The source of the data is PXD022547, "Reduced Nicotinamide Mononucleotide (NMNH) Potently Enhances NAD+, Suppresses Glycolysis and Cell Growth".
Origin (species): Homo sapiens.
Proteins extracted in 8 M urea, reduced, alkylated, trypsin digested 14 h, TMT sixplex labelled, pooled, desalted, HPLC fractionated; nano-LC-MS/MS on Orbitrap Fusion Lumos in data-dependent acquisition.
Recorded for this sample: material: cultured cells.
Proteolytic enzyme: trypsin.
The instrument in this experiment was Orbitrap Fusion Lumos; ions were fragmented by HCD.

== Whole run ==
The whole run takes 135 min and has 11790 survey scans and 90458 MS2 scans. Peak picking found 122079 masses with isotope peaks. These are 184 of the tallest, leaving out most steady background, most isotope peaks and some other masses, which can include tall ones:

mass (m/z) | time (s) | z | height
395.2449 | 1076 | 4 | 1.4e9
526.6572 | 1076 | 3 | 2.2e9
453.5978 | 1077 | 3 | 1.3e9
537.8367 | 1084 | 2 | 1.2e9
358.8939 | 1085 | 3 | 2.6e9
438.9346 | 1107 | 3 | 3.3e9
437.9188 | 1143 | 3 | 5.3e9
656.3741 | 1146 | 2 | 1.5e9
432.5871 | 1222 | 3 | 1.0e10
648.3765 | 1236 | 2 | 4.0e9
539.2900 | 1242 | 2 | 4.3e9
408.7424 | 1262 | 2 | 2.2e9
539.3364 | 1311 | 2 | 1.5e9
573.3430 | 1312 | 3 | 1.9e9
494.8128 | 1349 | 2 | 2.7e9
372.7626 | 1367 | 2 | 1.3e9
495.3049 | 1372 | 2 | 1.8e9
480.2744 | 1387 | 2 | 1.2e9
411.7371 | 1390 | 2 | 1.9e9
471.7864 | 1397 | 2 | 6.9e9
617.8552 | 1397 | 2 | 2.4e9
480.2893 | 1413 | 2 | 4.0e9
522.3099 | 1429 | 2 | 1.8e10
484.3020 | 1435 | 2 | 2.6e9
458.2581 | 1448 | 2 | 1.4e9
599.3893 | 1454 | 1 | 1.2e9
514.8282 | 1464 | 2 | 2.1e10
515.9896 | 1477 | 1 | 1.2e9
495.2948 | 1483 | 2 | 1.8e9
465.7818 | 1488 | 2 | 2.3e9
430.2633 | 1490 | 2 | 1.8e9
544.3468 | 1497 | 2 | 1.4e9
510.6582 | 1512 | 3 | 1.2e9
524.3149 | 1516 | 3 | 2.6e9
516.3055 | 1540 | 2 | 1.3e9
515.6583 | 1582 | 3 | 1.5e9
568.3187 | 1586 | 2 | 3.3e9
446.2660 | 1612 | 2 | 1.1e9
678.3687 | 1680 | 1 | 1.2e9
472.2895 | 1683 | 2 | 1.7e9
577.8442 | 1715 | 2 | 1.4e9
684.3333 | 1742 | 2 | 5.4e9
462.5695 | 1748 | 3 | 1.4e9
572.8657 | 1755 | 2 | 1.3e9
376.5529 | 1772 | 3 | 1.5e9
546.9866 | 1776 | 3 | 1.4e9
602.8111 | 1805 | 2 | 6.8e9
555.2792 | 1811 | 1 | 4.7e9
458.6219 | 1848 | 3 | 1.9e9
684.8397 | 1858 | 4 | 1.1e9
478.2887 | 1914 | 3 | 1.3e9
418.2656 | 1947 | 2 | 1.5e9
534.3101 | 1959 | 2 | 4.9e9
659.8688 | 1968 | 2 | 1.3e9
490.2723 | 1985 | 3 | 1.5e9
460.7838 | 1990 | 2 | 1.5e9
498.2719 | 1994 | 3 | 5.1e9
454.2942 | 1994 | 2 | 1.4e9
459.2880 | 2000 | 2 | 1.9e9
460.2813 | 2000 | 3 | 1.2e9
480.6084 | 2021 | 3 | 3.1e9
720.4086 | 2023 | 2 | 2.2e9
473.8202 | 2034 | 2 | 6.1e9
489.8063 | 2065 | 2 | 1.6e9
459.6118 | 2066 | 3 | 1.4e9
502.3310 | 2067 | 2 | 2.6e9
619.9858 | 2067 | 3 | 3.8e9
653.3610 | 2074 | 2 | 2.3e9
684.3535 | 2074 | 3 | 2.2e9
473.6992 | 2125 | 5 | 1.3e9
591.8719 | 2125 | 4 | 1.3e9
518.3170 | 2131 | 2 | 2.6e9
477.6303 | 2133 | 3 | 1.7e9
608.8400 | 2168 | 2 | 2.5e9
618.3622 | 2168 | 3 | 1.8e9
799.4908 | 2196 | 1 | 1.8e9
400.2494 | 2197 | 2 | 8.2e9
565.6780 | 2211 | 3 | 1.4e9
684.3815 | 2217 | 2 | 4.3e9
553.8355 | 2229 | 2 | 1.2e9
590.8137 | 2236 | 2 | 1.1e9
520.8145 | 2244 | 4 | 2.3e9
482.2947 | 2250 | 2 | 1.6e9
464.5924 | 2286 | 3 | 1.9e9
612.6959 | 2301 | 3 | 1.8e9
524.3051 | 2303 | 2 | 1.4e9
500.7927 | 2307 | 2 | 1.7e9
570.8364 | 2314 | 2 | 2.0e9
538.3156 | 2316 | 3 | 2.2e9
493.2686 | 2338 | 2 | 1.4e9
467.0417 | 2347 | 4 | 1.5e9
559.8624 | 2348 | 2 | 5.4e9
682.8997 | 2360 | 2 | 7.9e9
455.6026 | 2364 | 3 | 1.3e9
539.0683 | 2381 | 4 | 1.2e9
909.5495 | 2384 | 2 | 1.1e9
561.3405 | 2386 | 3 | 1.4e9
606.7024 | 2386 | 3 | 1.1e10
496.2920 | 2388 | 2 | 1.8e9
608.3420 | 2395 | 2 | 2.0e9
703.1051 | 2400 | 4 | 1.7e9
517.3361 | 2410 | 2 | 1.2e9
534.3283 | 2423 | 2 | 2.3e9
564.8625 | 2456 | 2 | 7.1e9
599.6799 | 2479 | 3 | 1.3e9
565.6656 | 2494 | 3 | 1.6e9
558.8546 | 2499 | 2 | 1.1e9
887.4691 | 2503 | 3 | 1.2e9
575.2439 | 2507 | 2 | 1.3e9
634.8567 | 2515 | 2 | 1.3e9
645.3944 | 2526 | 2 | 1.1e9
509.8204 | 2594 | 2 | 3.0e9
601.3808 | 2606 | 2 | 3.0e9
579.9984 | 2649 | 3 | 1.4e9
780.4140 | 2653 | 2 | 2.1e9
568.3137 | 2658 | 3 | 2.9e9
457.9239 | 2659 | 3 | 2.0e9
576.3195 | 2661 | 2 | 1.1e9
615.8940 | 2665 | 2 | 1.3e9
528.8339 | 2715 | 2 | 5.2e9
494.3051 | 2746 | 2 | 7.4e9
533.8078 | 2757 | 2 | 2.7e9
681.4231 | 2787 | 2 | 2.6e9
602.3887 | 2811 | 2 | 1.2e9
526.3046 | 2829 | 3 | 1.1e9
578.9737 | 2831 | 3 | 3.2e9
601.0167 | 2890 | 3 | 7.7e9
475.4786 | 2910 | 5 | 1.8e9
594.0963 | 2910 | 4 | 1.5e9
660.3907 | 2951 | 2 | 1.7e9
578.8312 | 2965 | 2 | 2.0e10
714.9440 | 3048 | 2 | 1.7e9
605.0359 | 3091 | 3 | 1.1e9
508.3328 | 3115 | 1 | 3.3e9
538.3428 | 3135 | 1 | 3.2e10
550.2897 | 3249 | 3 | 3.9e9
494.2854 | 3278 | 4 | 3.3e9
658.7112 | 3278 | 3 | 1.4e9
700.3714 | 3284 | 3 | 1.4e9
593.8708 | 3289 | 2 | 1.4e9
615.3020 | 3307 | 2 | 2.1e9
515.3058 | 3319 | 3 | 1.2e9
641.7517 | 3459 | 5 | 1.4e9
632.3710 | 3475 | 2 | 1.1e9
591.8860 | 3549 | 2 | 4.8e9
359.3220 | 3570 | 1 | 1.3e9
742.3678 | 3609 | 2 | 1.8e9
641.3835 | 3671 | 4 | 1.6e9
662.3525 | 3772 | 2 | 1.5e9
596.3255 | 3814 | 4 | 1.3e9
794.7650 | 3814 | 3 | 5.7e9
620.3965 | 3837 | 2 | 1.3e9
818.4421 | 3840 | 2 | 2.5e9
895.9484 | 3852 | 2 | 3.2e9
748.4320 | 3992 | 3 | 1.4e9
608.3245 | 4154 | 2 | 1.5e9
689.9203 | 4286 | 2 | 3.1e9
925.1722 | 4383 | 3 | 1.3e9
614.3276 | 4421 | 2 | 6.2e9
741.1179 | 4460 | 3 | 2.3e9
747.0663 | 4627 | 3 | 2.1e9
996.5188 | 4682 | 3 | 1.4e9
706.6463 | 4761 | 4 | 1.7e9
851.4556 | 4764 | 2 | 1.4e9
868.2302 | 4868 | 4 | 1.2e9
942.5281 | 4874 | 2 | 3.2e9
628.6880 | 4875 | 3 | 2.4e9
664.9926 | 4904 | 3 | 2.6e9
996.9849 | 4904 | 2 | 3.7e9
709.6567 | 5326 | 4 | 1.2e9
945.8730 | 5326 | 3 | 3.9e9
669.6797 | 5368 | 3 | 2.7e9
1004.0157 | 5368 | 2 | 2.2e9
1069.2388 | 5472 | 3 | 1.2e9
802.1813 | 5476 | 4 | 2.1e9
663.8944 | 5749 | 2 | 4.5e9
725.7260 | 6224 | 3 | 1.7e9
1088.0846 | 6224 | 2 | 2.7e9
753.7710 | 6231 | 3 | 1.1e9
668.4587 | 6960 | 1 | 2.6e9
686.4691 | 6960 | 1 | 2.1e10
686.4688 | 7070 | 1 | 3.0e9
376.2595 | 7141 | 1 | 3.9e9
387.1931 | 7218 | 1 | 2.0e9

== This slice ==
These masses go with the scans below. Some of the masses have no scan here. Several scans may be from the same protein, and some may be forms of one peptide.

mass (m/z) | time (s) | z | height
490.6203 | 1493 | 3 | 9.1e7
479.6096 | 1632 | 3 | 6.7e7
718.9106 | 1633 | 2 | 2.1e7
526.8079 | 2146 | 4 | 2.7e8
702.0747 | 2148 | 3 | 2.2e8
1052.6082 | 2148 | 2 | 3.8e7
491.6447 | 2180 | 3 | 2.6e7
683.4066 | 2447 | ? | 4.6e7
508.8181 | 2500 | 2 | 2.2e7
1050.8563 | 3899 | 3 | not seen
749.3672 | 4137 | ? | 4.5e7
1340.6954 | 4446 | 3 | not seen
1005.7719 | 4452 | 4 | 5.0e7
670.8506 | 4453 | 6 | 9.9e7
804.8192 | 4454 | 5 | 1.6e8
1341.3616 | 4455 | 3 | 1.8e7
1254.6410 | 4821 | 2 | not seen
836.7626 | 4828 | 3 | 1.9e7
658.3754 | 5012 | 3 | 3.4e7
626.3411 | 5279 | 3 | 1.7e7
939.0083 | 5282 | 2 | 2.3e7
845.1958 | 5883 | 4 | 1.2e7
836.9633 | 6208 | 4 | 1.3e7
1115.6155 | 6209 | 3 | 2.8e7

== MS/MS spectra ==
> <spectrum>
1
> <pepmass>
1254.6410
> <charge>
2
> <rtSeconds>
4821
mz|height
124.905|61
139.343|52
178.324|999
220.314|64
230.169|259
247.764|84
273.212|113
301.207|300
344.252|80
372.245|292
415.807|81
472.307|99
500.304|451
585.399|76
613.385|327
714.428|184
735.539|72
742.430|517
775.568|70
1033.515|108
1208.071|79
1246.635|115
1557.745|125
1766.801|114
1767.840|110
Peaks accounted for: 230.169 is tag ion, 273.212 is a1, 301.207 is b1, 344.252 is a2, 372.245 is b2, 472.307 is a3, 500.304 is b3, 613.385 is b4, 742.430 is b5, 1033.515 is y9
Assignment: (+229.16)-AAQLEPITYMQGLSAC(+57.02)EQIR
Reliability: fairly high
Close rivals: none
Source protein: Rho-related GTP-binding protein RhoF (RHOF, Q9HBH0)

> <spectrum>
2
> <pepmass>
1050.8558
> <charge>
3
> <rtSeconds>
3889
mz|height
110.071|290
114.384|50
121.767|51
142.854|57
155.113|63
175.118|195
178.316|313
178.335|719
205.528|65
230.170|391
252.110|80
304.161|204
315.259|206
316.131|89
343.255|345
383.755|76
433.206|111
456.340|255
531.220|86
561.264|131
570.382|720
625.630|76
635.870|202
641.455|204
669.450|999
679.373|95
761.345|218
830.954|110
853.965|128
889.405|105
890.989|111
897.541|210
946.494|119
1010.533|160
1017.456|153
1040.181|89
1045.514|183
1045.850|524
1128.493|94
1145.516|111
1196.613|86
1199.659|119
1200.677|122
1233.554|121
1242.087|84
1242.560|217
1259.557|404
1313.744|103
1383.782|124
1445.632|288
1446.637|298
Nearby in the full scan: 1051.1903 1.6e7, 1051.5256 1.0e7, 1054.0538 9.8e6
Peaks accounted for: 110.071 is imm. H, 175.118 is y1, 230.170 is tag ion, 252.110 is NH internal, 304.161 is y2, 315.259 is a1, 316.131 is PMS internal, 343.255 is b1, 433.206 is y3, 456.340 is b2, 531.220 is PMSSQ internal, 561.264 is y4, 570.382 is b3, 641.455 is a4, 669.450 is b4, 761.345 is y6, 889.405 is y7, 897.541 is b6, 946.494 is b15 2+, 1017.456 is y8, 1128.493 is y9-NH3, 1145.516 is y9, 1199.659 is b9, 1259.557 is y10, 1383.782 is b11, 1445.632 is y11, 1446.637 is y11 M+1
Assignment: (+229.16)-ILNVPMSSQLAANHWNQQQAEQEER
Reliability: high
Close rivals: none
Source protein: Regulator of nonsense transcripts 2 (UPF2, Q9HAU5)

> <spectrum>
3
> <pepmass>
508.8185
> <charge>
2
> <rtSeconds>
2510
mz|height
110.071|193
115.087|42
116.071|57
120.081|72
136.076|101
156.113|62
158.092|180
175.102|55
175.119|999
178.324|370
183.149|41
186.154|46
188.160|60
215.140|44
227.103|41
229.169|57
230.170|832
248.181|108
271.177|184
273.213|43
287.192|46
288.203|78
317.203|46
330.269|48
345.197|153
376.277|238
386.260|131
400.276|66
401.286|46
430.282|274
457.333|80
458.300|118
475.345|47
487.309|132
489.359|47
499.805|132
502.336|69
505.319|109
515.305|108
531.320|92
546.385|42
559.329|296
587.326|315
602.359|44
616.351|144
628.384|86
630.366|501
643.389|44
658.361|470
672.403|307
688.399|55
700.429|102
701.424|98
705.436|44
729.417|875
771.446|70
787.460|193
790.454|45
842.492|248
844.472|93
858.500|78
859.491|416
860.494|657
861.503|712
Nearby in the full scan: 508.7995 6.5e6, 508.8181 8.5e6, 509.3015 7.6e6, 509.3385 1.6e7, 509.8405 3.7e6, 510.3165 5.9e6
Peaks accounted for: 158.092 is y1-NH3, 175.119 is y1, 230.170 is tag ion, 271.177 is y2-NH3, 288.203 is y2, 317.203 is b1, 430.282 is b2, 559.329 is b3, 630.366 is b4, 700.429 is y6
Assignment: (+229.16)-SLEAVIR
Reliability: medium
Close rivals: none
Source protein: Histone deacetylase 7 (HDAC7, Q8WUI4), if the peptide is right

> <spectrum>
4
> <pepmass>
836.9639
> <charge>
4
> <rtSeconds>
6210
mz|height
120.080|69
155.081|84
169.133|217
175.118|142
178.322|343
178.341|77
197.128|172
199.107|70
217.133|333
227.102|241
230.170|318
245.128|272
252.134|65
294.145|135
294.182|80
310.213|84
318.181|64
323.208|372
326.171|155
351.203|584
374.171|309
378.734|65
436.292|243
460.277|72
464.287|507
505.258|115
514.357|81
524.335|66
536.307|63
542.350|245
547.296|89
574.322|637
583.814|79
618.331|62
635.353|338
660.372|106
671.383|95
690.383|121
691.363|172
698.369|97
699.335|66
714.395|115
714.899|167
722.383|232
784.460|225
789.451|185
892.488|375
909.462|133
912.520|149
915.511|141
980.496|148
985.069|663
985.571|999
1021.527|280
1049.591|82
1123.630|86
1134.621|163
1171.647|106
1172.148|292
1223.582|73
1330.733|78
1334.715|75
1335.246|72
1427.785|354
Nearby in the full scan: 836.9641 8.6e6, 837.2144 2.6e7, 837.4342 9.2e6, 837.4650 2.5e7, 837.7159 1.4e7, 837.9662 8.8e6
Peaks accounted for: 120.080 is imm. F, 175.118 is y1, 230.170 is tag ion, 252.134 is PGP internal, 294.145 is b3-H2O, 294.182 is PPV internal, 310.213 is PVI internal, 318.181 is y5 2+, 326.171 is PEV internal, 351.203 is PGPV internal, 374.171 is PFE internal, 464.287 is PGPVI internal, 536.307 is PVIPE internal, 542.350 is PSK(+229.16) internal, 547.296 is b6-H2O, 618.331 is y5-NH3, 635.353 is y5, 660.372 is b7-H2O, 699.335 is PEVPFE internal, 714.395 is y13 2+, 714.899 is y13 2+ M+1, 722.383 is y6, 892.488 is y8, 915.511 is PFEPSK(+229.16) internal, 985.069 is y16 2+, 985.571 is y16 2+ M+1, 1021.527 is y9, 1049.591 is y17 2+, 1134.621 is y10, 1171.647 is y19 2+, 1330.733 is y12, 1427.785 is y13
Assignment: (+42.01)-ATPGPVIPEVPFEPSK(+229.16)PPVIEGLSPTVYR
Reliability: fairly high
Close rivals: none
Source protein: HIG1 domain family member 2A, mitochondrial (HIGD2A, Q9BW72)

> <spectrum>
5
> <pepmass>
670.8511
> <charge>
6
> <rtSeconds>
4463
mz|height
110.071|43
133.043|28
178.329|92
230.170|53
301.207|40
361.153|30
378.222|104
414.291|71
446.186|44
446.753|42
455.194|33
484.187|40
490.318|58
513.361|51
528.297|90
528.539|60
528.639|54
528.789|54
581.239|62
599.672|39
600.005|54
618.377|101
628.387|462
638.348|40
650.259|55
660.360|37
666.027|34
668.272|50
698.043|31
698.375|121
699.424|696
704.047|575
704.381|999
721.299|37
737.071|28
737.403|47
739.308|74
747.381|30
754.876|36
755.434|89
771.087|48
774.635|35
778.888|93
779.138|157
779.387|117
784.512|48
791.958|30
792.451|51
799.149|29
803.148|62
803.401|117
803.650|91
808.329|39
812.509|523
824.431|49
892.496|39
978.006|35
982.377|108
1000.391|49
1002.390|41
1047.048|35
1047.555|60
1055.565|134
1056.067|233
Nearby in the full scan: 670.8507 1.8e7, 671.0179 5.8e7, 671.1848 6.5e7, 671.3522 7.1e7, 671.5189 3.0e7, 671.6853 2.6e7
Peaks accounted for: 110.071 is imm. H, 133.043 is imm. C(cam), 230.170 is tag ion, 301.207 is b1, 361.153 is C(+57.02)TV internal, 378.222 is y4 2+, 414.291 is b2, 446.753 is y5 2+, 484.187 is PPC(+57.02)E internal, 490.318 is y2, 513.361 is b3, 581.239 is PPPC(+57.02)E internal, 599.672 is y10 3+, 600.005 is y10 3+ M+1, 618.377 is y3, 628.387 is b4, 668.272 is PPPC(+57.02)ES internal, 699.424 is b5, 704.047 is y13 3+, 704.381 is y13 3+ M+1, 737.071 is y14 3+, 737.403 is y14 3+ M+1, 755.434 is y4, 784.512 is a6, 791.958 is y8 2+, 812.509 is b6, 892.496 is y5, 1047.048 is y13-NH3 2+, 1047.555 is y13-NH3 2+ M+1, 1055.565 is y13 2+, 1056.067 is y13 2+ M+1
Assignment: (+229.16)-AIVDALPPPC(+57.02)ESAC(+57.02)TVPTDVDK(+229.16)WFHHQK(+229.16)N
Reliability: high
Close rivals: none
Source protein: Inorganic pyrophosphatase (PPA1, Q15181)

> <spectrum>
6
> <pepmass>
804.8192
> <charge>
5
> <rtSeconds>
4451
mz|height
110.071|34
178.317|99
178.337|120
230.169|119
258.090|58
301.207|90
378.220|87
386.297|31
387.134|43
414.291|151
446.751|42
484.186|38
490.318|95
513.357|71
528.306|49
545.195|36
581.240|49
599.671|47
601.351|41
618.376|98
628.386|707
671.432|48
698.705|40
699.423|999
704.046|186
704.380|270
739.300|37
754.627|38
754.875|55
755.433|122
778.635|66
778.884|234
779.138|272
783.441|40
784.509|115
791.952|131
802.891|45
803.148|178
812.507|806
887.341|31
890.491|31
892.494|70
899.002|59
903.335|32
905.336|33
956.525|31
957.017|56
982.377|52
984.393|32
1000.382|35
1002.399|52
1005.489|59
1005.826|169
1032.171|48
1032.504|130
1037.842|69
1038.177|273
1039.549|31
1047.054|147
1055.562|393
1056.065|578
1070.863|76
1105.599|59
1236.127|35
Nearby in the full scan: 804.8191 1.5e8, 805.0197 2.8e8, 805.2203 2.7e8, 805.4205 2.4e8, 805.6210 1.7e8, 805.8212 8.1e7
The same neutral mass as scan 5, in a different charge state and at about the same time. The peaks in common include scan 5's y4, y4 2+, y5, y5 2+, y8 2+, y10 3+, y13 2+ and y13 3+.
Peaks accounted for: 110.071 is imm. H, 230.169 is tag ion, 258.090 is PC(+57.02) internal, 301.207 is b1, 378.220 is y4 2+, 386.297 is a2, 387.134 is PC(+57.02)E internal, 414.291 is b2, 446.751 is y5 2+, 484.186 is PPC(+57.02)E internal, 490.318 is y2, 513.357 is b3, 528.306 is y8 3+, 581.240 is PPPC(+57.02)E internal, 599.671 is y10 3+, 601.351 is y3-NH3, 618.376 is y3, 628.386 is b4, 671.432 is a5, 699.423 is b5, 704.046 is y13 3+, 704.380 is y13 3+ M+1, 755.433 is y4, 783.441 is y8-NH3 2+, 784.509 is a6, 791.952 is y8 2+, 812.507 is b6, 890.491 is y10-NH3 2+, 892.494 is y5, 899.002 is y10 2+, 1005.489 is y21 3+, 1005.826 is y21 3+ M+1, 1037.842 is y22 3+, 1047.054 is y13-NH3 2+, 1055.562 is y13 2+, 1056.065 is y13 2+ M+1
Assignment: (+229.16)-AIVDALPPPC(+57.02)ESAC(+57.02)TVPTDVDK(+229.16)WFHHQK(+229.16)N
Reliability: high
Close rivals: none
Source protein: Inorganic pyrophosphatase (PPA1, Q15181)

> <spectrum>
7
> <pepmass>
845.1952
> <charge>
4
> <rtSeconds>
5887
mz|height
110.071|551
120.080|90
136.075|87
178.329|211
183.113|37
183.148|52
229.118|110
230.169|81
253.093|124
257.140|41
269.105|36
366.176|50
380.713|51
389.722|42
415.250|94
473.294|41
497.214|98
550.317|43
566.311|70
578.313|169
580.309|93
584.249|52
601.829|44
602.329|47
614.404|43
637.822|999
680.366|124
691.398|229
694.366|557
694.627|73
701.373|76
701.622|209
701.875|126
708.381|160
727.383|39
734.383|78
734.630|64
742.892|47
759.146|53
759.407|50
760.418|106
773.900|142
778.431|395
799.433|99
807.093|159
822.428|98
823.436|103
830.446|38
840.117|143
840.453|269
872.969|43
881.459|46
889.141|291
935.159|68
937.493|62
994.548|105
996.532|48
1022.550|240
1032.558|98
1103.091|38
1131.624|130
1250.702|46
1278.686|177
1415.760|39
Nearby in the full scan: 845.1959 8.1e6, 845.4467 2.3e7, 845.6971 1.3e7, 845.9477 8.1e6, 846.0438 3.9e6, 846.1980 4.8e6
Peaks accounted for: 110.071 is imm. H, 120.080 is imm. F, 136.075 is imm. Y, 229.118 is y2-H2O, 230.169 is tag ion, 253.093 is HD internal, 269.105 is HM internal, 366.176 is HDI internal, 415.250 is b2, 473.294 is DK(+229.16) internal, 497.214 is PFHD internal, 550.317 is a3, 578.313 is b3, 580.309 is b8 2+, 637.822 is b9 2+, 691.398 is b4, 694.366 is b10 2+, 734.383 is b11-NH3 2+, 742.892 is b11 2+, 760.418 is b5-H2O, 778.431 is b5, 799.433 is b12 2+, 807.093 is b17 3+, 840.117 is b18 3+, 840.453 is b18 3+ M+1, 889.141 is b19 3+, 1022.550 is b7
Assignment: (+229.16)-GQYISPFHDIPIYADK(+229.16)DVFHMVVEV
Reliability: high
Close rivals: none
Source protein: Inorganic pyrophosphatase (PPA1, Q15181)

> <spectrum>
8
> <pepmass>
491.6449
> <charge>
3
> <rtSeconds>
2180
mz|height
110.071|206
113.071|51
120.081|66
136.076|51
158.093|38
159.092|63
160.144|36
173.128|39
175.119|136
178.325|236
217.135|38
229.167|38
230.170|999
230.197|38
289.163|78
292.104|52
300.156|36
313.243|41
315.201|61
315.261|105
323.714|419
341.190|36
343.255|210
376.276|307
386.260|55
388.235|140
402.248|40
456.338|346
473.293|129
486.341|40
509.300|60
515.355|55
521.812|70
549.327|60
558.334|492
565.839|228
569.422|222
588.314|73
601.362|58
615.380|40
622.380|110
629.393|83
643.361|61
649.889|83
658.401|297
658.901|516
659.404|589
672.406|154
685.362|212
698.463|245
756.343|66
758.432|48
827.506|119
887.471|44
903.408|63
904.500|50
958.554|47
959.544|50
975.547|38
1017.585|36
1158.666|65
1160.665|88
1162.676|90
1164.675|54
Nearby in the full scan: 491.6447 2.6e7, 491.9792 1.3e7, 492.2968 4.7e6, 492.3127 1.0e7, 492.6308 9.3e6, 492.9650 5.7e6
Peaks accounted for: 230.170 is tag ion, 315.201 is y3-NH3 2+, 315.261 is a1, 323.714 is y3 2+, 343.255 is b1, 376.276 is y1, 388.235 is y4 2+, 456.338 is b2, 509.300 is y6 2+, 515.355 is y2-NH3, 549.327 is b7 2+, 565.839 is y7 2+, 569.422 is b3, 629.393 is y3-NH3, 698.463 is b4, 758.432 is y4-NH3, 827.506 is b5, 887.471 is y5-NH3, 904.500 is y5, 1017.585 is y6
Assignment: (+229.16)-ILIEENRK(+229.16)
Reliability: high
Close rivals: none
Source protein: Multifunctional procollagen lysine hydroxylase and glycosyltransferase LH3 (PLOD3, O60568)

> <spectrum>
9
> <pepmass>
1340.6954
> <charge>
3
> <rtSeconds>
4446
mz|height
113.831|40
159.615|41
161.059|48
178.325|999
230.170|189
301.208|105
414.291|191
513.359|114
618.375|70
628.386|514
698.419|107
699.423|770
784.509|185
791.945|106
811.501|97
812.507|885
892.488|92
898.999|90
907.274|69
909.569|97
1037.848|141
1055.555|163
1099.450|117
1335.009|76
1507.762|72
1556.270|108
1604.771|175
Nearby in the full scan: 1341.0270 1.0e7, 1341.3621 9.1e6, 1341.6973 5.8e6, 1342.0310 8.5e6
Same neutral mass as scan 5, in a different charge state and at about the same time. The peaks in common include scan 5's b3, b4, b5, b6, y3, y5, y8 2+ and y13 2+.
Peaks accounted for: 230.170 is tag ion, 301.208 is b1, 414.291 is b2, 513.359 is b3, 618.375 is y3, 628.386 is b4, 699.423 is b5, 784.509 is a6, 791.945 is y8 2+, 812.507 is b6, 892.488 is y5, 898.999 is y10 2+, 909.569 is b7, 1055.555 is y13 2+, 1335.009 is precursor-NH3 3+, 1507.762 is y21 2+, 1556.270 is y22 2+, 1604.771 is y23 2+
Assignment: (+229.16)-AIVDALPPPC(+57.02)ESAC(+57.02)TVPTDVDK(+229.16)WFHHQK(+229.16)N
Reliability: fairly high
Close rivals: none
Source protein: Inorganic pyrophosphatase (PPA1, Q15181)

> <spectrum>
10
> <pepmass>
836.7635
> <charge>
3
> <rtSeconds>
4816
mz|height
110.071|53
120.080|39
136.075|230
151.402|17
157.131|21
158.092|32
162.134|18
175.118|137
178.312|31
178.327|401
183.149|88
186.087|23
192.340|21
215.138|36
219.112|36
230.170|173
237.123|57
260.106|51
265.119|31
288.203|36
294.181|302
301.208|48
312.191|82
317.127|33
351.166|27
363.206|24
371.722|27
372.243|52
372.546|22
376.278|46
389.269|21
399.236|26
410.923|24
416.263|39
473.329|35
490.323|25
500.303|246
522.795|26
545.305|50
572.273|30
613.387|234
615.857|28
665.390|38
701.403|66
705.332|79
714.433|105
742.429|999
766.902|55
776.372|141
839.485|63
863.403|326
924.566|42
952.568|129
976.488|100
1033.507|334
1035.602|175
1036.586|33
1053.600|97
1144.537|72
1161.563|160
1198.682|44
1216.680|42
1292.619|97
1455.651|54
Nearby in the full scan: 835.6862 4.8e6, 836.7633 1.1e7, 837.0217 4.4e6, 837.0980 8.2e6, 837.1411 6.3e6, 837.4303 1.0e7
Same neutral mass as scan 1, at another charge and at about the same time. The peaks in common include scan 1's b1, b2, b3, b4, b5 and y9.
Peaks accounted for: 136.075 is imm. Y, 158.092 is y1-NH3, 175.118 is y1, 186.087 is QG internal, 215.138 is IT internal, 230.170 is tag ion, 237.123 is TY-CO internal, 260.106 is MQ internal, 265.119 is TY internal, 288.203 is y2, 294.181 is PIT-H2O internal, 301.208 is b1, 312.191 is PIT internal, 317.127 is MQG internal, 372.243 is b2, 399.236 is y3-NH3, 416.263 is y3, 500.303 is b3, 545.305 is y4, 572.273 is y10-H2O 2+, 613.387 is b4, 705.332 is y5, 714.433 is a5, 742.429 is b5, 776.372 is y6, 839.485 is b6, 863.403 is y7, 924.566 is a7, 952.568 is b7, 976.488 is y8, 1033.507 is y9, 1035.602 is b8-H2O, 1036.586 is b8-NH3, 1053.600 is b8, 1144.537 is y10-NH3, 1161.563 is y10, 1198.682 is b9-H2O, 1216.680 is b9, 1292.619 is y11, 1455.651 is y12
Assignment: (+229.16)-AAQLEPITYMQGLSAC(+57.02)EQIR
Reliability: high
Close rivals: none
Source protein: Rho-related GTP-binding protein RhoF (RHOF, Q9HBH0)

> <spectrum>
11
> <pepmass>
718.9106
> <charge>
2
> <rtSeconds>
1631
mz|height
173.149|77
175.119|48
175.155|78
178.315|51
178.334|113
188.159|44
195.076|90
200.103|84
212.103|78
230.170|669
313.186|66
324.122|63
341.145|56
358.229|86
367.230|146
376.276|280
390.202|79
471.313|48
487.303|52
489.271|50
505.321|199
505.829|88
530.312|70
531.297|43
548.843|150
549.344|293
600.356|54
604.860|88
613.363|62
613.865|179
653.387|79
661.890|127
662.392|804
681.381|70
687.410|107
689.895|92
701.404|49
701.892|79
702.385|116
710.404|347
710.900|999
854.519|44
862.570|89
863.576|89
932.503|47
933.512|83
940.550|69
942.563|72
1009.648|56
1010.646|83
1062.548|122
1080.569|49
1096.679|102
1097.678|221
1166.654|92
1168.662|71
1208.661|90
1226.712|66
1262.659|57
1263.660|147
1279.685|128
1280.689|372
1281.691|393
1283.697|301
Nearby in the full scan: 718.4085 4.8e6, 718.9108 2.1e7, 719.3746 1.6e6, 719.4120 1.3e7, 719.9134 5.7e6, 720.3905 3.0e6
Peaks accounted for: 195.076 is b2-NH3, 212.103 is b2, 230.170 is tag ion, 324.122 is b3-NH3, 341.145 is b3, 376.276 is y1, 487.303 is y2-H2O, 505.321 is y2, 548.843 is y5 2+, 613.363 is y6 2+, 661.890 is y7 2+, 710.404 is precursor-NH3 2+, 862.570 is y3, 863.576 is y3 M+1, 932.503 is b6, 1009.648 is y4, 1096.679 is y5
Assignment: NPESFK(+229.16)EK(+229.16)
Reliability: high
Close rivals: none
Source protein: HIG1 domain family member 2A, mitochondrial (HIGD2A, Q9BW72)

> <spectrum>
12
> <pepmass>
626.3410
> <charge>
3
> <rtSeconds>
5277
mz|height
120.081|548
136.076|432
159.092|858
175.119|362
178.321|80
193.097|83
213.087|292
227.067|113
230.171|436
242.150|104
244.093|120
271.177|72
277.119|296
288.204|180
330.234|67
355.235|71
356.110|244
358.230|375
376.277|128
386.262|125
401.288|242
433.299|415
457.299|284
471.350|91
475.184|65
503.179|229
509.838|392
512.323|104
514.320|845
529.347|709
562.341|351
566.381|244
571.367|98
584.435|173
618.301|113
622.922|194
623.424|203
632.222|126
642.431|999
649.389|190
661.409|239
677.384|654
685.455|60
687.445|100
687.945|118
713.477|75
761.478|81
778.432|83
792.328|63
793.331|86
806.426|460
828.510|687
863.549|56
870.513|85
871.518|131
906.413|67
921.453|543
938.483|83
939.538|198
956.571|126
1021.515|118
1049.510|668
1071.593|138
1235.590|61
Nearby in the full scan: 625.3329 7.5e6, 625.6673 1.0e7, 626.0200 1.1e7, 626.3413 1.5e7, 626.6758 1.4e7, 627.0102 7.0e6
Peaks accounted for: 136.076 is imm. Y, 159.092 is imm. W, 175.119 is y1, 230.171 is tag ion, 242.150 is LQ internal, 244.093 is DQ internal, 271.177 is y2-NH3, 288.204 is y2, 330.234 is a1, 355.235 is LQL internal, 358.230 is b1, 401.288 is y3, 457.299 is b2, 512.323 is y4-NH3, 514.320 is b3, 529.347 is y4, 642.431 is y5, 649.389 is a4, 677.384 is b4, 778.432 is a5, 806.426 is b5, 828.510 is y6, 921.453 is b6, 939.538 is y7-NH3, 956.571 is y7, 1021.515 is a7, 1049.510 is b7, 1071.593 is y8, 1235.590 is b8
Assignment: (+229.16)-QVGYEDQWLQLLR
Reliability: high
Close rivals: none
Source protein: Multifunctional procollagen lysine hydroxylase and glycosyltransferase LH3 (PLOD3, O60568)

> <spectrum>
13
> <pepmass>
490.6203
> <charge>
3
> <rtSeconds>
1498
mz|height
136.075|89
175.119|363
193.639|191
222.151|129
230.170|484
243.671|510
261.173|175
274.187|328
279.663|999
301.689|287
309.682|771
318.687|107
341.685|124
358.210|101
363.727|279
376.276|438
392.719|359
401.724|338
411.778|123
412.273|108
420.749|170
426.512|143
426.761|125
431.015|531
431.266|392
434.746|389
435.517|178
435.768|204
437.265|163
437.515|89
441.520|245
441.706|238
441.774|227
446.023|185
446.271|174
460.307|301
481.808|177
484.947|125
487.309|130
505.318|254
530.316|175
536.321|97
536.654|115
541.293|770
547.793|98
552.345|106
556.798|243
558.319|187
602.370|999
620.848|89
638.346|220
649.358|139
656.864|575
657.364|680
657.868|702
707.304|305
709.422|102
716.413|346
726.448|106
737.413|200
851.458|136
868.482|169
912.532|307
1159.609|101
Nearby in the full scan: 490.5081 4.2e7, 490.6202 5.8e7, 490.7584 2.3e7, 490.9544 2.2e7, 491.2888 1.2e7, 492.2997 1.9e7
Peaks accounted for: 222.151 is b2 2+, 230.170 is tag ion, 279.663 is b3 2+, 301.689 is y3 2+, 376.276 is y1, 434.746 is b6 2+, 484.947 is precursor-NH3 3+, 487.309 is y2-H2O, 505.318 is y2, 541.293 is b3-NH3, 547.793 is b8 2+, 558.319 is b3, 602.370 is y3, 638.346 is b4-NH3, 716.413 is y4, 737.413 is b5-NH3, 851.458 is b6-NH3, 868.482 is b6, 912.532 is y6
Assignment: (+229.16)-GRDPVNPEK(+229.16)
Reliability: high
Close rivals: none
Source protein: Multifunctional procollagen lysine hydroxylase and glycosyltransferase LH3 (PLOD3, O60568)

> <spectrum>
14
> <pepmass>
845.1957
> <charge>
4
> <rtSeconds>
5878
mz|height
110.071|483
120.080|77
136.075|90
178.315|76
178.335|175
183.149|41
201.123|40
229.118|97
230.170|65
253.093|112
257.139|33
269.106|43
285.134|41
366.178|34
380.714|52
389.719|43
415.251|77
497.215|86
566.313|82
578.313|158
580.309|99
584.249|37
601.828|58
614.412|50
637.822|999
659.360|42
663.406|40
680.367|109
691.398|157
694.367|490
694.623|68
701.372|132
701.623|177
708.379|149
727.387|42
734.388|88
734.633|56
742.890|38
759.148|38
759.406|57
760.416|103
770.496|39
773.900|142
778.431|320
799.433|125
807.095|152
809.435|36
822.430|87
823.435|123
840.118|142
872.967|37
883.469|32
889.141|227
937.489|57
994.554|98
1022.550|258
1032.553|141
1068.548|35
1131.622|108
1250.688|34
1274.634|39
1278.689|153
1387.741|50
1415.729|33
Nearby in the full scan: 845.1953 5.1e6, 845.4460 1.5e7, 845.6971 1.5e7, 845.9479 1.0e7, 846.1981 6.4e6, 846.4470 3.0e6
Same precursor as scan 7 and at about the same time. Recurring here: that scan's b8 2+, b9 2+, b10 2+, b11 2+, b12 2+, b17 3+, b18 3+ and b19 3+.
Peaks accounted for: 110.071 is imm. H, 120.080 is imm. F, 136.075 is imm. Y, 201.123 is IS internal, 229.118 is y2-H2O, 230.170 is tag ion, 253.093 is HD internal, 257.139 is FH-CO internal, 269.106 is HM internal, 285.134 is FH internal, 366.178 is HDI internal, 415.251 is b2, 497.215 is PFHD internal, 578.313 is b3, 580.309 is b8 2+, 637.822 is b9 2+, 659.360 is ADK(+229.16)D internal, 663.406 is a4, 691.398 is b4, 694.367 is b10 2+, 742.890 is b11 2+, 760.416 is b5-H2O, 778.431 is b5, 799.433 is b12 2+, 807.095 is b17 3+, 809.435 is y12 2+, 840.118 is b18 3+, 889.141 is b19 3+, 994.554 is a7, 1022.550 is b7, 1274.634 is b9
Assignment: (+229.16)-GQYISPFHDIPIYADK(+229.16)DVFHMVVEV
Reliability: high
Close rivals: none
Source protein: Inorganic pyrophosphatase (PPA1, Q15181)

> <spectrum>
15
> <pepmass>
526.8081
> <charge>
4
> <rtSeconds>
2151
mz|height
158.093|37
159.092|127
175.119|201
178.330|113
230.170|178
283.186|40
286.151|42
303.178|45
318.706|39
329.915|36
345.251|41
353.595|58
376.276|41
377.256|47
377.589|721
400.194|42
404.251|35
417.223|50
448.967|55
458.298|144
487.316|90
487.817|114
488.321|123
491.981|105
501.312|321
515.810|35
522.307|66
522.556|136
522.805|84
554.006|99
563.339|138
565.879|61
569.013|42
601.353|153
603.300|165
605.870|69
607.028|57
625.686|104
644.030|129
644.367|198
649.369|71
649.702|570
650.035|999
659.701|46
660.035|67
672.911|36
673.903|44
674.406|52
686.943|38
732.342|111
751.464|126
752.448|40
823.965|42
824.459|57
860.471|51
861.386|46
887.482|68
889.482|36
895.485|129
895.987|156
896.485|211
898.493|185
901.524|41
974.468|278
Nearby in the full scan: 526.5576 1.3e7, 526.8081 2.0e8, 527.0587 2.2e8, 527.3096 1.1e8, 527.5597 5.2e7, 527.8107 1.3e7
Peaks accounted for: 158.093 is y1-NH3, 159.092 is imm. W, 175.119 is y1, 230.170 is tag ion, 286.151 is y2-NH3, 303.178 is y2, 377.589 is b4 3+, 400.194 is y3-NH3, 417.223 is y3, 458.298 is b6 3+, 501.312 is b7 3+, 522.307 is precursor-H2O 4+, 522.556 is precursor-NH3 4+, 522.805 is precursor-NH3 4+ M+1, 563.339 is b8 3+, 565.879 is b4 2+, 601.353 is b9 3+, 603.300 is y4, 686.943 is b6 2+, 732.342 is y5, 751.464 is b7 2+, 861.386 is y6, 901.524 is b9 2+, 974.468 is y7
Assignment: (+229.16)-AK(+229.16)K(+229.16)DLEEWNQR
Reliability: high
Close rivals: none
Source protein: Clathrin light chain B (CLTB, P09497)

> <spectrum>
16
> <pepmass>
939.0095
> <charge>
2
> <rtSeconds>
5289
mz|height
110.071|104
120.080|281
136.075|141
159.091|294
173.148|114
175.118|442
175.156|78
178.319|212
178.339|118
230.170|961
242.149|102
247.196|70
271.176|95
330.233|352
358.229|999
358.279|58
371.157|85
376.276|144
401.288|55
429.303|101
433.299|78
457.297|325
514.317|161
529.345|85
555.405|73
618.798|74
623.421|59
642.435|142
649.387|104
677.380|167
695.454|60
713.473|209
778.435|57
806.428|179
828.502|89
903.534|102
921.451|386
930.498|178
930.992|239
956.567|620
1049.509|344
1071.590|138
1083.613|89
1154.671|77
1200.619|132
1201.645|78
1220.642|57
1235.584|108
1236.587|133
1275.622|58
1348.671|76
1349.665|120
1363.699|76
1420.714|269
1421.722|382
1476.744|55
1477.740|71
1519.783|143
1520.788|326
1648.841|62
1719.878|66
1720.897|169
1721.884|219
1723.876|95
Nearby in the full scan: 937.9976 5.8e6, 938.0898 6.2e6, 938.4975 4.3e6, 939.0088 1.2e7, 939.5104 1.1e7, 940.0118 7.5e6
The same neutral mass as scan 12, at another charge and at about the same time. The peaks in common include that scan's b8, y1, y3, y4, y5, y6, y7 and y8.
Peaks accounted for: 136.075 is imm. Y, 159.091 is imm. W, 175.118 is y1, 230.170 is tag ion, 242.149 is LQ internal, 271.176 is y2-NH3, 330.233 is a1, 358.229 is b1, 401.288 is y3, 429.303 is a2, 457.297 is b2, 514.317 is b3, 529.345 is y4, 642.435 is y5, 649.387 is a4, 677.380 is b4, 806.428 is b5, 828.502 is y6, 921.451 is b6, 930.498 is precursor-NH3 2+, 930.992 is precursor-NH3 2+ M+1, 956.567 is y7, 1049.509 is b7, 1071.590 is y8, 1200.619 is y9, 1235.584 is b8, 1236.587 is b8 M+1, 1348.671 is b9, 1349.665 is b9 M+1, 1363.699 is y10, 1420.714 is y11, 1421.722 is y11 M+1, 1476.744 is b10, 1477.740 is b10 M+1, 1519.783 is y12
Assignment: (+229.16)-QVGYEDQWLQLLR
Reliability: high
Close rivals: none
Source protein: Multifunctional procollagen lysine hydroxylase and glycosyltransferase LH3 (PLOD3, O60568)

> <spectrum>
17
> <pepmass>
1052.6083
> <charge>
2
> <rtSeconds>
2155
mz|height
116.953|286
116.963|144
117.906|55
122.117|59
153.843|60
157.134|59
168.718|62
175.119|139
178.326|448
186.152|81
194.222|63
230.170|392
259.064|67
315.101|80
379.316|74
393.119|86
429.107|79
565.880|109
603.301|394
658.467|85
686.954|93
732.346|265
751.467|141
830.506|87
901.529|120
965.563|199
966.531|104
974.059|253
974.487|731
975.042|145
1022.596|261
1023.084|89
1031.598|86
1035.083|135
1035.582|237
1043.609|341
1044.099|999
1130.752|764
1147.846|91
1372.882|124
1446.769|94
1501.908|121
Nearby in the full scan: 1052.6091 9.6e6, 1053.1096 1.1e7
The same neutral mass as scan 15, in a different charge state and at about the same time. Shared peaks include that scan's b6 2+, b7 2+, b9 2+, y1, y4, y5 and y7.
Peaks accounted for: 175.119 is y1, 230.170 is tag ion, 603.301 is y4, 658.467 is b2, 686.954 is b6 2+, 732.346 is y5, 751.467 is b7 2+, 901.529 is b9 2+, 965.563 is b10 2+, 974.487 is y7, 1043.609 is precursor-H2O 2+, 1044.099 is precursor-NH3 2+, 1130.752 is b4, 1372.882 is b6, 1446.769 is y9, 1501.908 is b7
Assignment: (+229.16)-AK(+229.16)K(+229.16)DLEEWNQR
Reliability: high
Close rivals: none
Source protein: Clathrin light chain B (CLTB, P09497)

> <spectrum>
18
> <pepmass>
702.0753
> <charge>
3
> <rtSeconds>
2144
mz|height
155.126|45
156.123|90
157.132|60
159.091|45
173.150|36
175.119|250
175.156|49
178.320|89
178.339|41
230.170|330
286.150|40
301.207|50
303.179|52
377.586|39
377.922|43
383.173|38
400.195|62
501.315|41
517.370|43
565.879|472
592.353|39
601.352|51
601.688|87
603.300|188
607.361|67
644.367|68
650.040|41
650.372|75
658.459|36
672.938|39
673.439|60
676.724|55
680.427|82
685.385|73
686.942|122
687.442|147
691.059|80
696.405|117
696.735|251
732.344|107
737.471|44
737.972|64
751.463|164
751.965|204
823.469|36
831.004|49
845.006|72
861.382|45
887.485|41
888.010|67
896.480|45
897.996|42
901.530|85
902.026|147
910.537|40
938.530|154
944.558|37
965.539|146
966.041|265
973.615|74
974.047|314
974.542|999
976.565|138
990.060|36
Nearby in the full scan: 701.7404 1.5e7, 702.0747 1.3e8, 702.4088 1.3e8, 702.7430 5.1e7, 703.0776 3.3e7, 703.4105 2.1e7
The same neutral mass as scan 15, in a different charge state and at about the same time. Recurring here: scan 15's b6 2+, b7 2+, b9 2+, y1, y2, y4, y5 and y6.
Peaks accounted for: 159.091 is imm. W, 175.119 is y1, 230.170 is tag ion, 286.150 is y2-NH3, 301.207 is b1, 303.179 is y2, 400.195 is y3-NH3, 565.879 is b4 2+, 603.300 is y4, 658.459 is b2, 686.942 is b6 2+, 687.442 is b6 2+ M+1, 696.405 is precursor-NH3 3+, 696.735 is precursor-NH3 3+ M+1, 732.344 is y5, 751.463 is b7 2+, 751.965 is b7 2+ M+1, 861.382 is y6, 901.530 is b9 2+, 902.026 is b9 2+ M+1, 965.539 is b10 2+, 966.041 is b10 2+ M+1
Assignment: (+229.16)-AK(+229.16)K(+229.16)DLEEWNQR
Reliability: high
Close rivals: none
Source protein: Clathrin light chain B (CLTB, P09497)

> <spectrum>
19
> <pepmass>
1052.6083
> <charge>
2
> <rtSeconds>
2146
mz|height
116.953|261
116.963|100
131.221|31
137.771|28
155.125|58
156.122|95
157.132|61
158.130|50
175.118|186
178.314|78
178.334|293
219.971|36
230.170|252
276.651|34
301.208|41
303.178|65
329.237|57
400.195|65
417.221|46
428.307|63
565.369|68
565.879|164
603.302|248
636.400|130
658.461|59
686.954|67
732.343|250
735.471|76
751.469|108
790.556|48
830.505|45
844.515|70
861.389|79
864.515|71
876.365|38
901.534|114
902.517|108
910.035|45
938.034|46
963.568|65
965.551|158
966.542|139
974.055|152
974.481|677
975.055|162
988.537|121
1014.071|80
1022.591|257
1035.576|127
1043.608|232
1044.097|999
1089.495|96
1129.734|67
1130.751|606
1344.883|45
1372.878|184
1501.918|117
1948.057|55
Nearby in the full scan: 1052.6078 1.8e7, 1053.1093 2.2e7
The same precursor as scan 17 and at about the same time. The peaks in common include scan 17's b7, b7 2+, b9 2+, b10 2+, y1, y4, y5 and y7.
Peaks accounted for: 175.118 is y1, 230.170 is tag ion, 301.208 is b1, 303.178 is y2, 400.195 is y3-NH3, 417.221 is y3, 603.302 is y4, 658.461 is b2, 686.954 is b6 2+, 732.343 is y5, 751.469 is b7 2+, 844.515 is b8 2+, 861.389 is y6, 901.534 is b9 2+, 902.517 is y10 2+, 965.551 is b10 2+, 974.481 is y7, 1043.608 is precursor-H2O 2+, 1044.097 is precursor-NH3 2+, 1089.495 is y8, 1130.751 is b4, 1344.883 is a6, 1372.878 is b6, 1501.918 is b7
Assignment: (+229.16)-AK(+229.16)K(+229.16)DLEEWNQR
Reliability: high
Close rivals: none
Source protein: Clathrin light chain B (CLTB, P09497)

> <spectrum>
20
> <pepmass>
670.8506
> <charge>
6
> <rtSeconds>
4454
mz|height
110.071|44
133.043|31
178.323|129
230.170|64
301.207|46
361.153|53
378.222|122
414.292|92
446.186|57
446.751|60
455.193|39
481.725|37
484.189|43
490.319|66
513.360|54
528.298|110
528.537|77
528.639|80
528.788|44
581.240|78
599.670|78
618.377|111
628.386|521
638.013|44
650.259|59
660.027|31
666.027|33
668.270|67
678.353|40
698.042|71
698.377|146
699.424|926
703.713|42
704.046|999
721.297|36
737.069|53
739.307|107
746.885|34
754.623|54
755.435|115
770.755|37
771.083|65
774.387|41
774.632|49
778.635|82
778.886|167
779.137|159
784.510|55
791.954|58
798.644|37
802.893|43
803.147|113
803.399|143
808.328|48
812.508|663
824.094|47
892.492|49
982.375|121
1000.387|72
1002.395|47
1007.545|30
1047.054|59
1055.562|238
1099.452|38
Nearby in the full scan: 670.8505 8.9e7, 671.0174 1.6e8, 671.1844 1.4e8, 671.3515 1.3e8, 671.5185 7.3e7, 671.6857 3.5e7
Same neutral mass as scan 6, at another charge and at about the same time. The peaks in common include that scan's y4, y4 2+, y5, y5 2+, y8 2+, y10 3+, y13 2+ and y13 3+.
Peaks accounted for: 110.071 is imm. H, 133.043 is imm. C(cam), 230.170 is tag ion, 301.207 is b1, 361.153 is C(+57.02)TV internal, 378.222 is y4 2+, 414.292 is b2, 446.751 is y5 2+, 484.189 is PPC(+57.02)E internal, 490.319 is y2, 513.360 is b3, 581.240 is PPPC(+57.02)E internal, 599.670 is y10 3+, 618.377 is y3, 628.386 is b4, 638.013 is y11 3+, 668.270 is PPPC(+57.02)ES internal, 699.424 is b5, 704.046 is y13 3+, 737.069 is y14 3+, 755.435 is y4, 770.755 is y15 3+, 771.083 is y15 3+ M+1, 784.510 is a6, 791.954 is y8 2+, 812.508 is b6, 824.094 is y16 3+, 892.492 is y5, 1047.054 is y13-NH3 2+, 1055.562 is y13 2+
Assignment: (+229.16)-AIVDALPPPC(+57.02)ESAC(+57.02)TVPTDVDK(+229.16)WFHHQK(+229.16)N
Reliability: high
Close rivals: none
Source protein: Inorganic pyrophosphatase (PPA1, Q15181)

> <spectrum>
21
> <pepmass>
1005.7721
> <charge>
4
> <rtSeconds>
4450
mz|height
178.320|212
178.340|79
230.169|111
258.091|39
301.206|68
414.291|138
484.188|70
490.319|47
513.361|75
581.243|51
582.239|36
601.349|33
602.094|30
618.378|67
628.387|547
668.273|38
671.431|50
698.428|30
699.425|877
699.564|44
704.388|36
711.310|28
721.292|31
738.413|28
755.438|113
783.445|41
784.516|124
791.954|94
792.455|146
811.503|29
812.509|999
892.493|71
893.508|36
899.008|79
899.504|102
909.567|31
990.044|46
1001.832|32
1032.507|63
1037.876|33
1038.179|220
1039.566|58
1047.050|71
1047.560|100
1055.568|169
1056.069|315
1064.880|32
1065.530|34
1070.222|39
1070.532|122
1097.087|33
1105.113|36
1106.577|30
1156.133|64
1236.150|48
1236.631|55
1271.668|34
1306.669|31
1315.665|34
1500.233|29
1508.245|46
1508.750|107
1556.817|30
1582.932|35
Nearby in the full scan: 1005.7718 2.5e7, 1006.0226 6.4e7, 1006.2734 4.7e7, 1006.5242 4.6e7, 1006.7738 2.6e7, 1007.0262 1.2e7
The same neutral mass as scan 6, in a different charge state and at about the same time. Recurring here: scan 6's b6, y2, y3, y4, y5, y8 2+, y10 2+ and y13 2+.
Peaks accounted for: 230.169 is tag ion, 258.091 is PC(+57.02) internal, 301.206 is b1, 414.291 is b2, 484.188 is PPC(+57.02)E internal, 490.319 is y2, 513.361 is b3, 581.243 is PPPC(+57.02)E internal, 601.349 is y3-NH3, 618.378 is y3, 628.387 is b4, 668.273 is PPPC(+57.02)ES internal, 671.431 is a5, 699.425 is b5, 738.413 is y4-NH3, 755.438 is y4, 783.445 is y8-NH3 2+, 784.516 is a6, 791.954 is y8 2+, 792.455 is y8 2+ M+1, 812.509 is b6, 892.493 is y5, 899.008 is y10 2+, 899.504 is y10 2+ M+1, 909.567 is b7, 1039.566 is y6, 1047.050 is y13-NH3 2+, 1047.560 is y13-NH3 2+ M+1, 1055.568 is y13 2+, 1056.069 is y13 2+ M+1
Assignment: (+229.16)-AIVDALPPPC(+57.02)ESAC(+57.02)TVPTDVDK(+229.16)WFHHQK(+229.16)N
Reliability: high
Close rivals: none
Source protein: Inorganic pyrophosphatase (PPA1, Q15181)

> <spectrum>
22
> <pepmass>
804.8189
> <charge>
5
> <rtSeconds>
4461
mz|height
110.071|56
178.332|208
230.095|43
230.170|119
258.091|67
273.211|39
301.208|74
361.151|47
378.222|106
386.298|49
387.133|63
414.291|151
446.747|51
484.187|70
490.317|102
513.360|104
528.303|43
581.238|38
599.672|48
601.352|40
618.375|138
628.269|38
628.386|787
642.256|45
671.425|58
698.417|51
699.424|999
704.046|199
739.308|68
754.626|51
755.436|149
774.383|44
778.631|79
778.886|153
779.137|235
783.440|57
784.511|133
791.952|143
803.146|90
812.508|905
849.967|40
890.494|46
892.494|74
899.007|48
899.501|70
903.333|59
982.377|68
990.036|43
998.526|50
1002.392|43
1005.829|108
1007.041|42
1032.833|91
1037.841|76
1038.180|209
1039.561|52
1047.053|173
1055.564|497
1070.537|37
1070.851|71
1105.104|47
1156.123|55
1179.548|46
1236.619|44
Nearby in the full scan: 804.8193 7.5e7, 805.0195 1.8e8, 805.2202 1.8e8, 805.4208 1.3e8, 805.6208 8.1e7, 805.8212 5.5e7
The same neutral mass as scan 21, in a different charge state and at about the same time. Recurring here: scan 21's y2, y3, y4, y5, y6, y8 2+, y10 2+ and y13 2+.
Peaks accounted for: 110.071 is imm. H, 230.095 is PC(+57.02)-CO internal, 230.170 is tag ion, 258.091 is PC(+57.02) internal, 273.211 is a1, 301.208 is b1, 361.151 is C(+57.02)TV internal, 378.222 is y4 2+, 386.298 is a2, 387.133 is PC(+57.02)E internal, 414.291 is b2, 446.747 is y5 2+, 484.187 is PPC(+57.02)E internal, 490.317 is y2, 513.360 is b3, 528.303 is y8 3+, 581.238 is PPPC(+57.02)E internal, 599.672 is y10 3+, 601.352 is y3-NH3, 618.375 is y3, 628.386 is b4, 642.256 is PPC(+57.02)ESA internal, 671.425 is a5, 699.424 is b5, 704.046 is y13 3+, 755.436 is y4, 783.440 is y8-NH3 2+, 784.511 is a6, 791.952 is y8 2+, 812.508 is b6, 890.494 is y10-NH3 2+, 892.494 is y5, 899.007 is y10 2+, 899.501 is y10 2+ M+1, 998.526 is y12-NH3 2+, 1007.041 is y12 2+, 1037.841 is y22 3+, 1038.180 is y22 3+ M+1, 1039.561 is y6, 1047.053 is y13-NH3 2+, 1055.564 is y13 2+, 1105.104 is y14 2+
Assignment: (+229.16)-AIVDALPPPC(+57.02)ESAC(+57.02)TVPTDVDK(+229.16)WFHHQK(+229.16)N
Reliability: high
Close rivals: none
Source protein: Inorganic pyrophosphatase (PPA1, Q15181)

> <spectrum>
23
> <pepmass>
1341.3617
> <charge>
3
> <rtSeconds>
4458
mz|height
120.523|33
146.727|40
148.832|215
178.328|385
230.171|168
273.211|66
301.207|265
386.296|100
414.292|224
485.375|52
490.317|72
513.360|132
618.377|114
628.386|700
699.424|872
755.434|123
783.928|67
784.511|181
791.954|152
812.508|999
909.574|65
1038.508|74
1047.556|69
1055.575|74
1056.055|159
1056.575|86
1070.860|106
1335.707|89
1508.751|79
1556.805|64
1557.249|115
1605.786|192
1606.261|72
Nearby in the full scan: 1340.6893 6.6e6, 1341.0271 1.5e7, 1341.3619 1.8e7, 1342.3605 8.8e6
Peaks accounted for: 230.171 is tag ion, 273.211 is a1, 301.207 is b1, 386.296 is a2, 414.292 is b2, 490.317 is y2, 513.360 is b3, 618.377 is y3, 628.386 is b4, 699.424 is b5, 755.434 is y4, 784.511 is a6, 791.954 is y8 2+, 812.508 is b6, 1055.575 is y13 2+
Assignment: (+229.16)-AIVDALPPPC(+57.02)ESAC(+57.02)TVPTDVDK(+229.16)WFHHQK(+229.16)N via the M+2 peak
Reliability: fairly high
Close rivals: none
Source protein: Inorganic pyrophosphatase (PPA1, Q15181)

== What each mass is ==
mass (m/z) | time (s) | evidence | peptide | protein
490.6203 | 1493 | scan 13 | (+229.16)-GRDPVNPEK(+229.16) | PLOD3
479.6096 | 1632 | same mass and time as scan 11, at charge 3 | NPESFK(+229.16)EK(+229.16) | HIGD2A
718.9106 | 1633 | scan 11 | NPESFK(+229.16)EK(+229.16) | HIGD2A
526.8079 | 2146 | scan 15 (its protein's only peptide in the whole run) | (+229.16)-AK(+229.16)K(+229.16)DLEEWNQR | CLTB (rests on one peptide)
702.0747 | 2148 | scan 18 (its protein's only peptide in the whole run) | (+229.16)-AK(+229.16)K(+229.16)DLEEWNQR | CLTB (rests on one peptide)
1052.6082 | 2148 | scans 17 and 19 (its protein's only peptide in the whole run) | (+229.16)-AK(+229.16)K(+229.16)DLEEWNQR | CLTB (rests on one peptide)
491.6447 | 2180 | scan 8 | (+229.16)-ILIEENRK(+229.16) | PLOD3
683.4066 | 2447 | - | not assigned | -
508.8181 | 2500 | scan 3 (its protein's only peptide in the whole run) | (+229.16)-SLEAVIR (uncertain) | HDAC7, if the peptide is right (rests on one peptide)
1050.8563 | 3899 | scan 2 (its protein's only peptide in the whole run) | (+229.16)-ILNVPMSSQLAANHWNQQQAEQEER | UPF2 (rests on one peptide)
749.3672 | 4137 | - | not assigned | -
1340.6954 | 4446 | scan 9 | (+229.16)-AIVDALPPPC(+57.02)ESAC(+57.02)TVPTDVDK(+229.16)WFHHQK(+229.16)N | PPA1
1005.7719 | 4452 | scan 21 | (+229.16)-AIVDALPPPC(+57.02)ESAC(+57.02)TVPTDVDK(+229.16)WFHHQK(+229.16)N | PPA1
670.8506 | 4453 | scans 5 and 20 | (+229.16)-AIVDALPPPC(+57.02)ESAC(+57.02)TVPTDVDK(+229.16)WFHHQK(+229.16)N | PPA1
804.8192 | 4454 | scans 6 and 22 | (+229.16)-AIVDALPPPC(+57.02)ESAC(+57.02)TVPTDVDK(+229.16)WFHHQK(+229.16)N | PPA1
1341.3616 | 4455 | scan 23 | (+229.16)-AIVDALPPPC(+57.02)ESAC(+57.02)TVPTDVDK(+229.16)WFHHQK(+229.16)N via the M+2 peak | PPA1
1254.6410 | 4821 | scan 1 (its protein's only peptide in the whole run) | (+229.16)-AAQLEPITYMQGLSAC(+57.02)EQIR | RHOF (rests on one peptide)
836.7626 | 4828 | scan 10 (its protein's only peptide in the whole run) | (+229.16)-AAQLEPITYMQGLSAC(+57.02)EQIR | RHOF (rests on one peptide)
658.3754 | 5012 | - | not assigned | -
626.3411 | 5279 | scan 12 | (+229.16)-QVGYEDQWLQLLR | PLOD3
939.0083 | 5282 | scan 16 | (+229.16)-QVGYEDQWLQLLR | PLOD3
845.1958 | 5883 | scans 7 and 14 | (+229.16)-GQYISPFHDIPIYADK(+229.16)DVFHMVVEV | PPA1
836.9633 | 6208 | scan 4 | (+42.01)-ATPGPVIPEVPFEPSK(+229.16)PPVIEGLSPTVYR | HIGD2A
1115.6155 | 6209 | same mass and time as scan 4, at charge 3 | (+42.01)-ATPGPVIPEVPFEPSK(+229.16)PPVIEGLSPTVYR | HIGD2A

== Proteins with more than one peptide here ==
- Scans 4 and 11: 2 peptides of HIG1 domain family member 2A, mitochondrial (HIGD2A, Q9BW72). These scans cover residues 2-38 of its 106 residues.
- Scans 5, 6, 7, 9, 14, 20, 21, 22 and 23: 2 peptides of Inorganic pyrophosphatase (PPA1, Q15181). These scans cover residues 26-50 and 261-289 of its 289 residues.
- Scans 8, 12, 13 and 16: 3 peptides of Multifunctional procollagen lysine hydroxylase and glycosyltransferase LH3 (PLOD3, O60568). These scans cover residues 30-38, 405-412 and 616-628 of its 738 residues.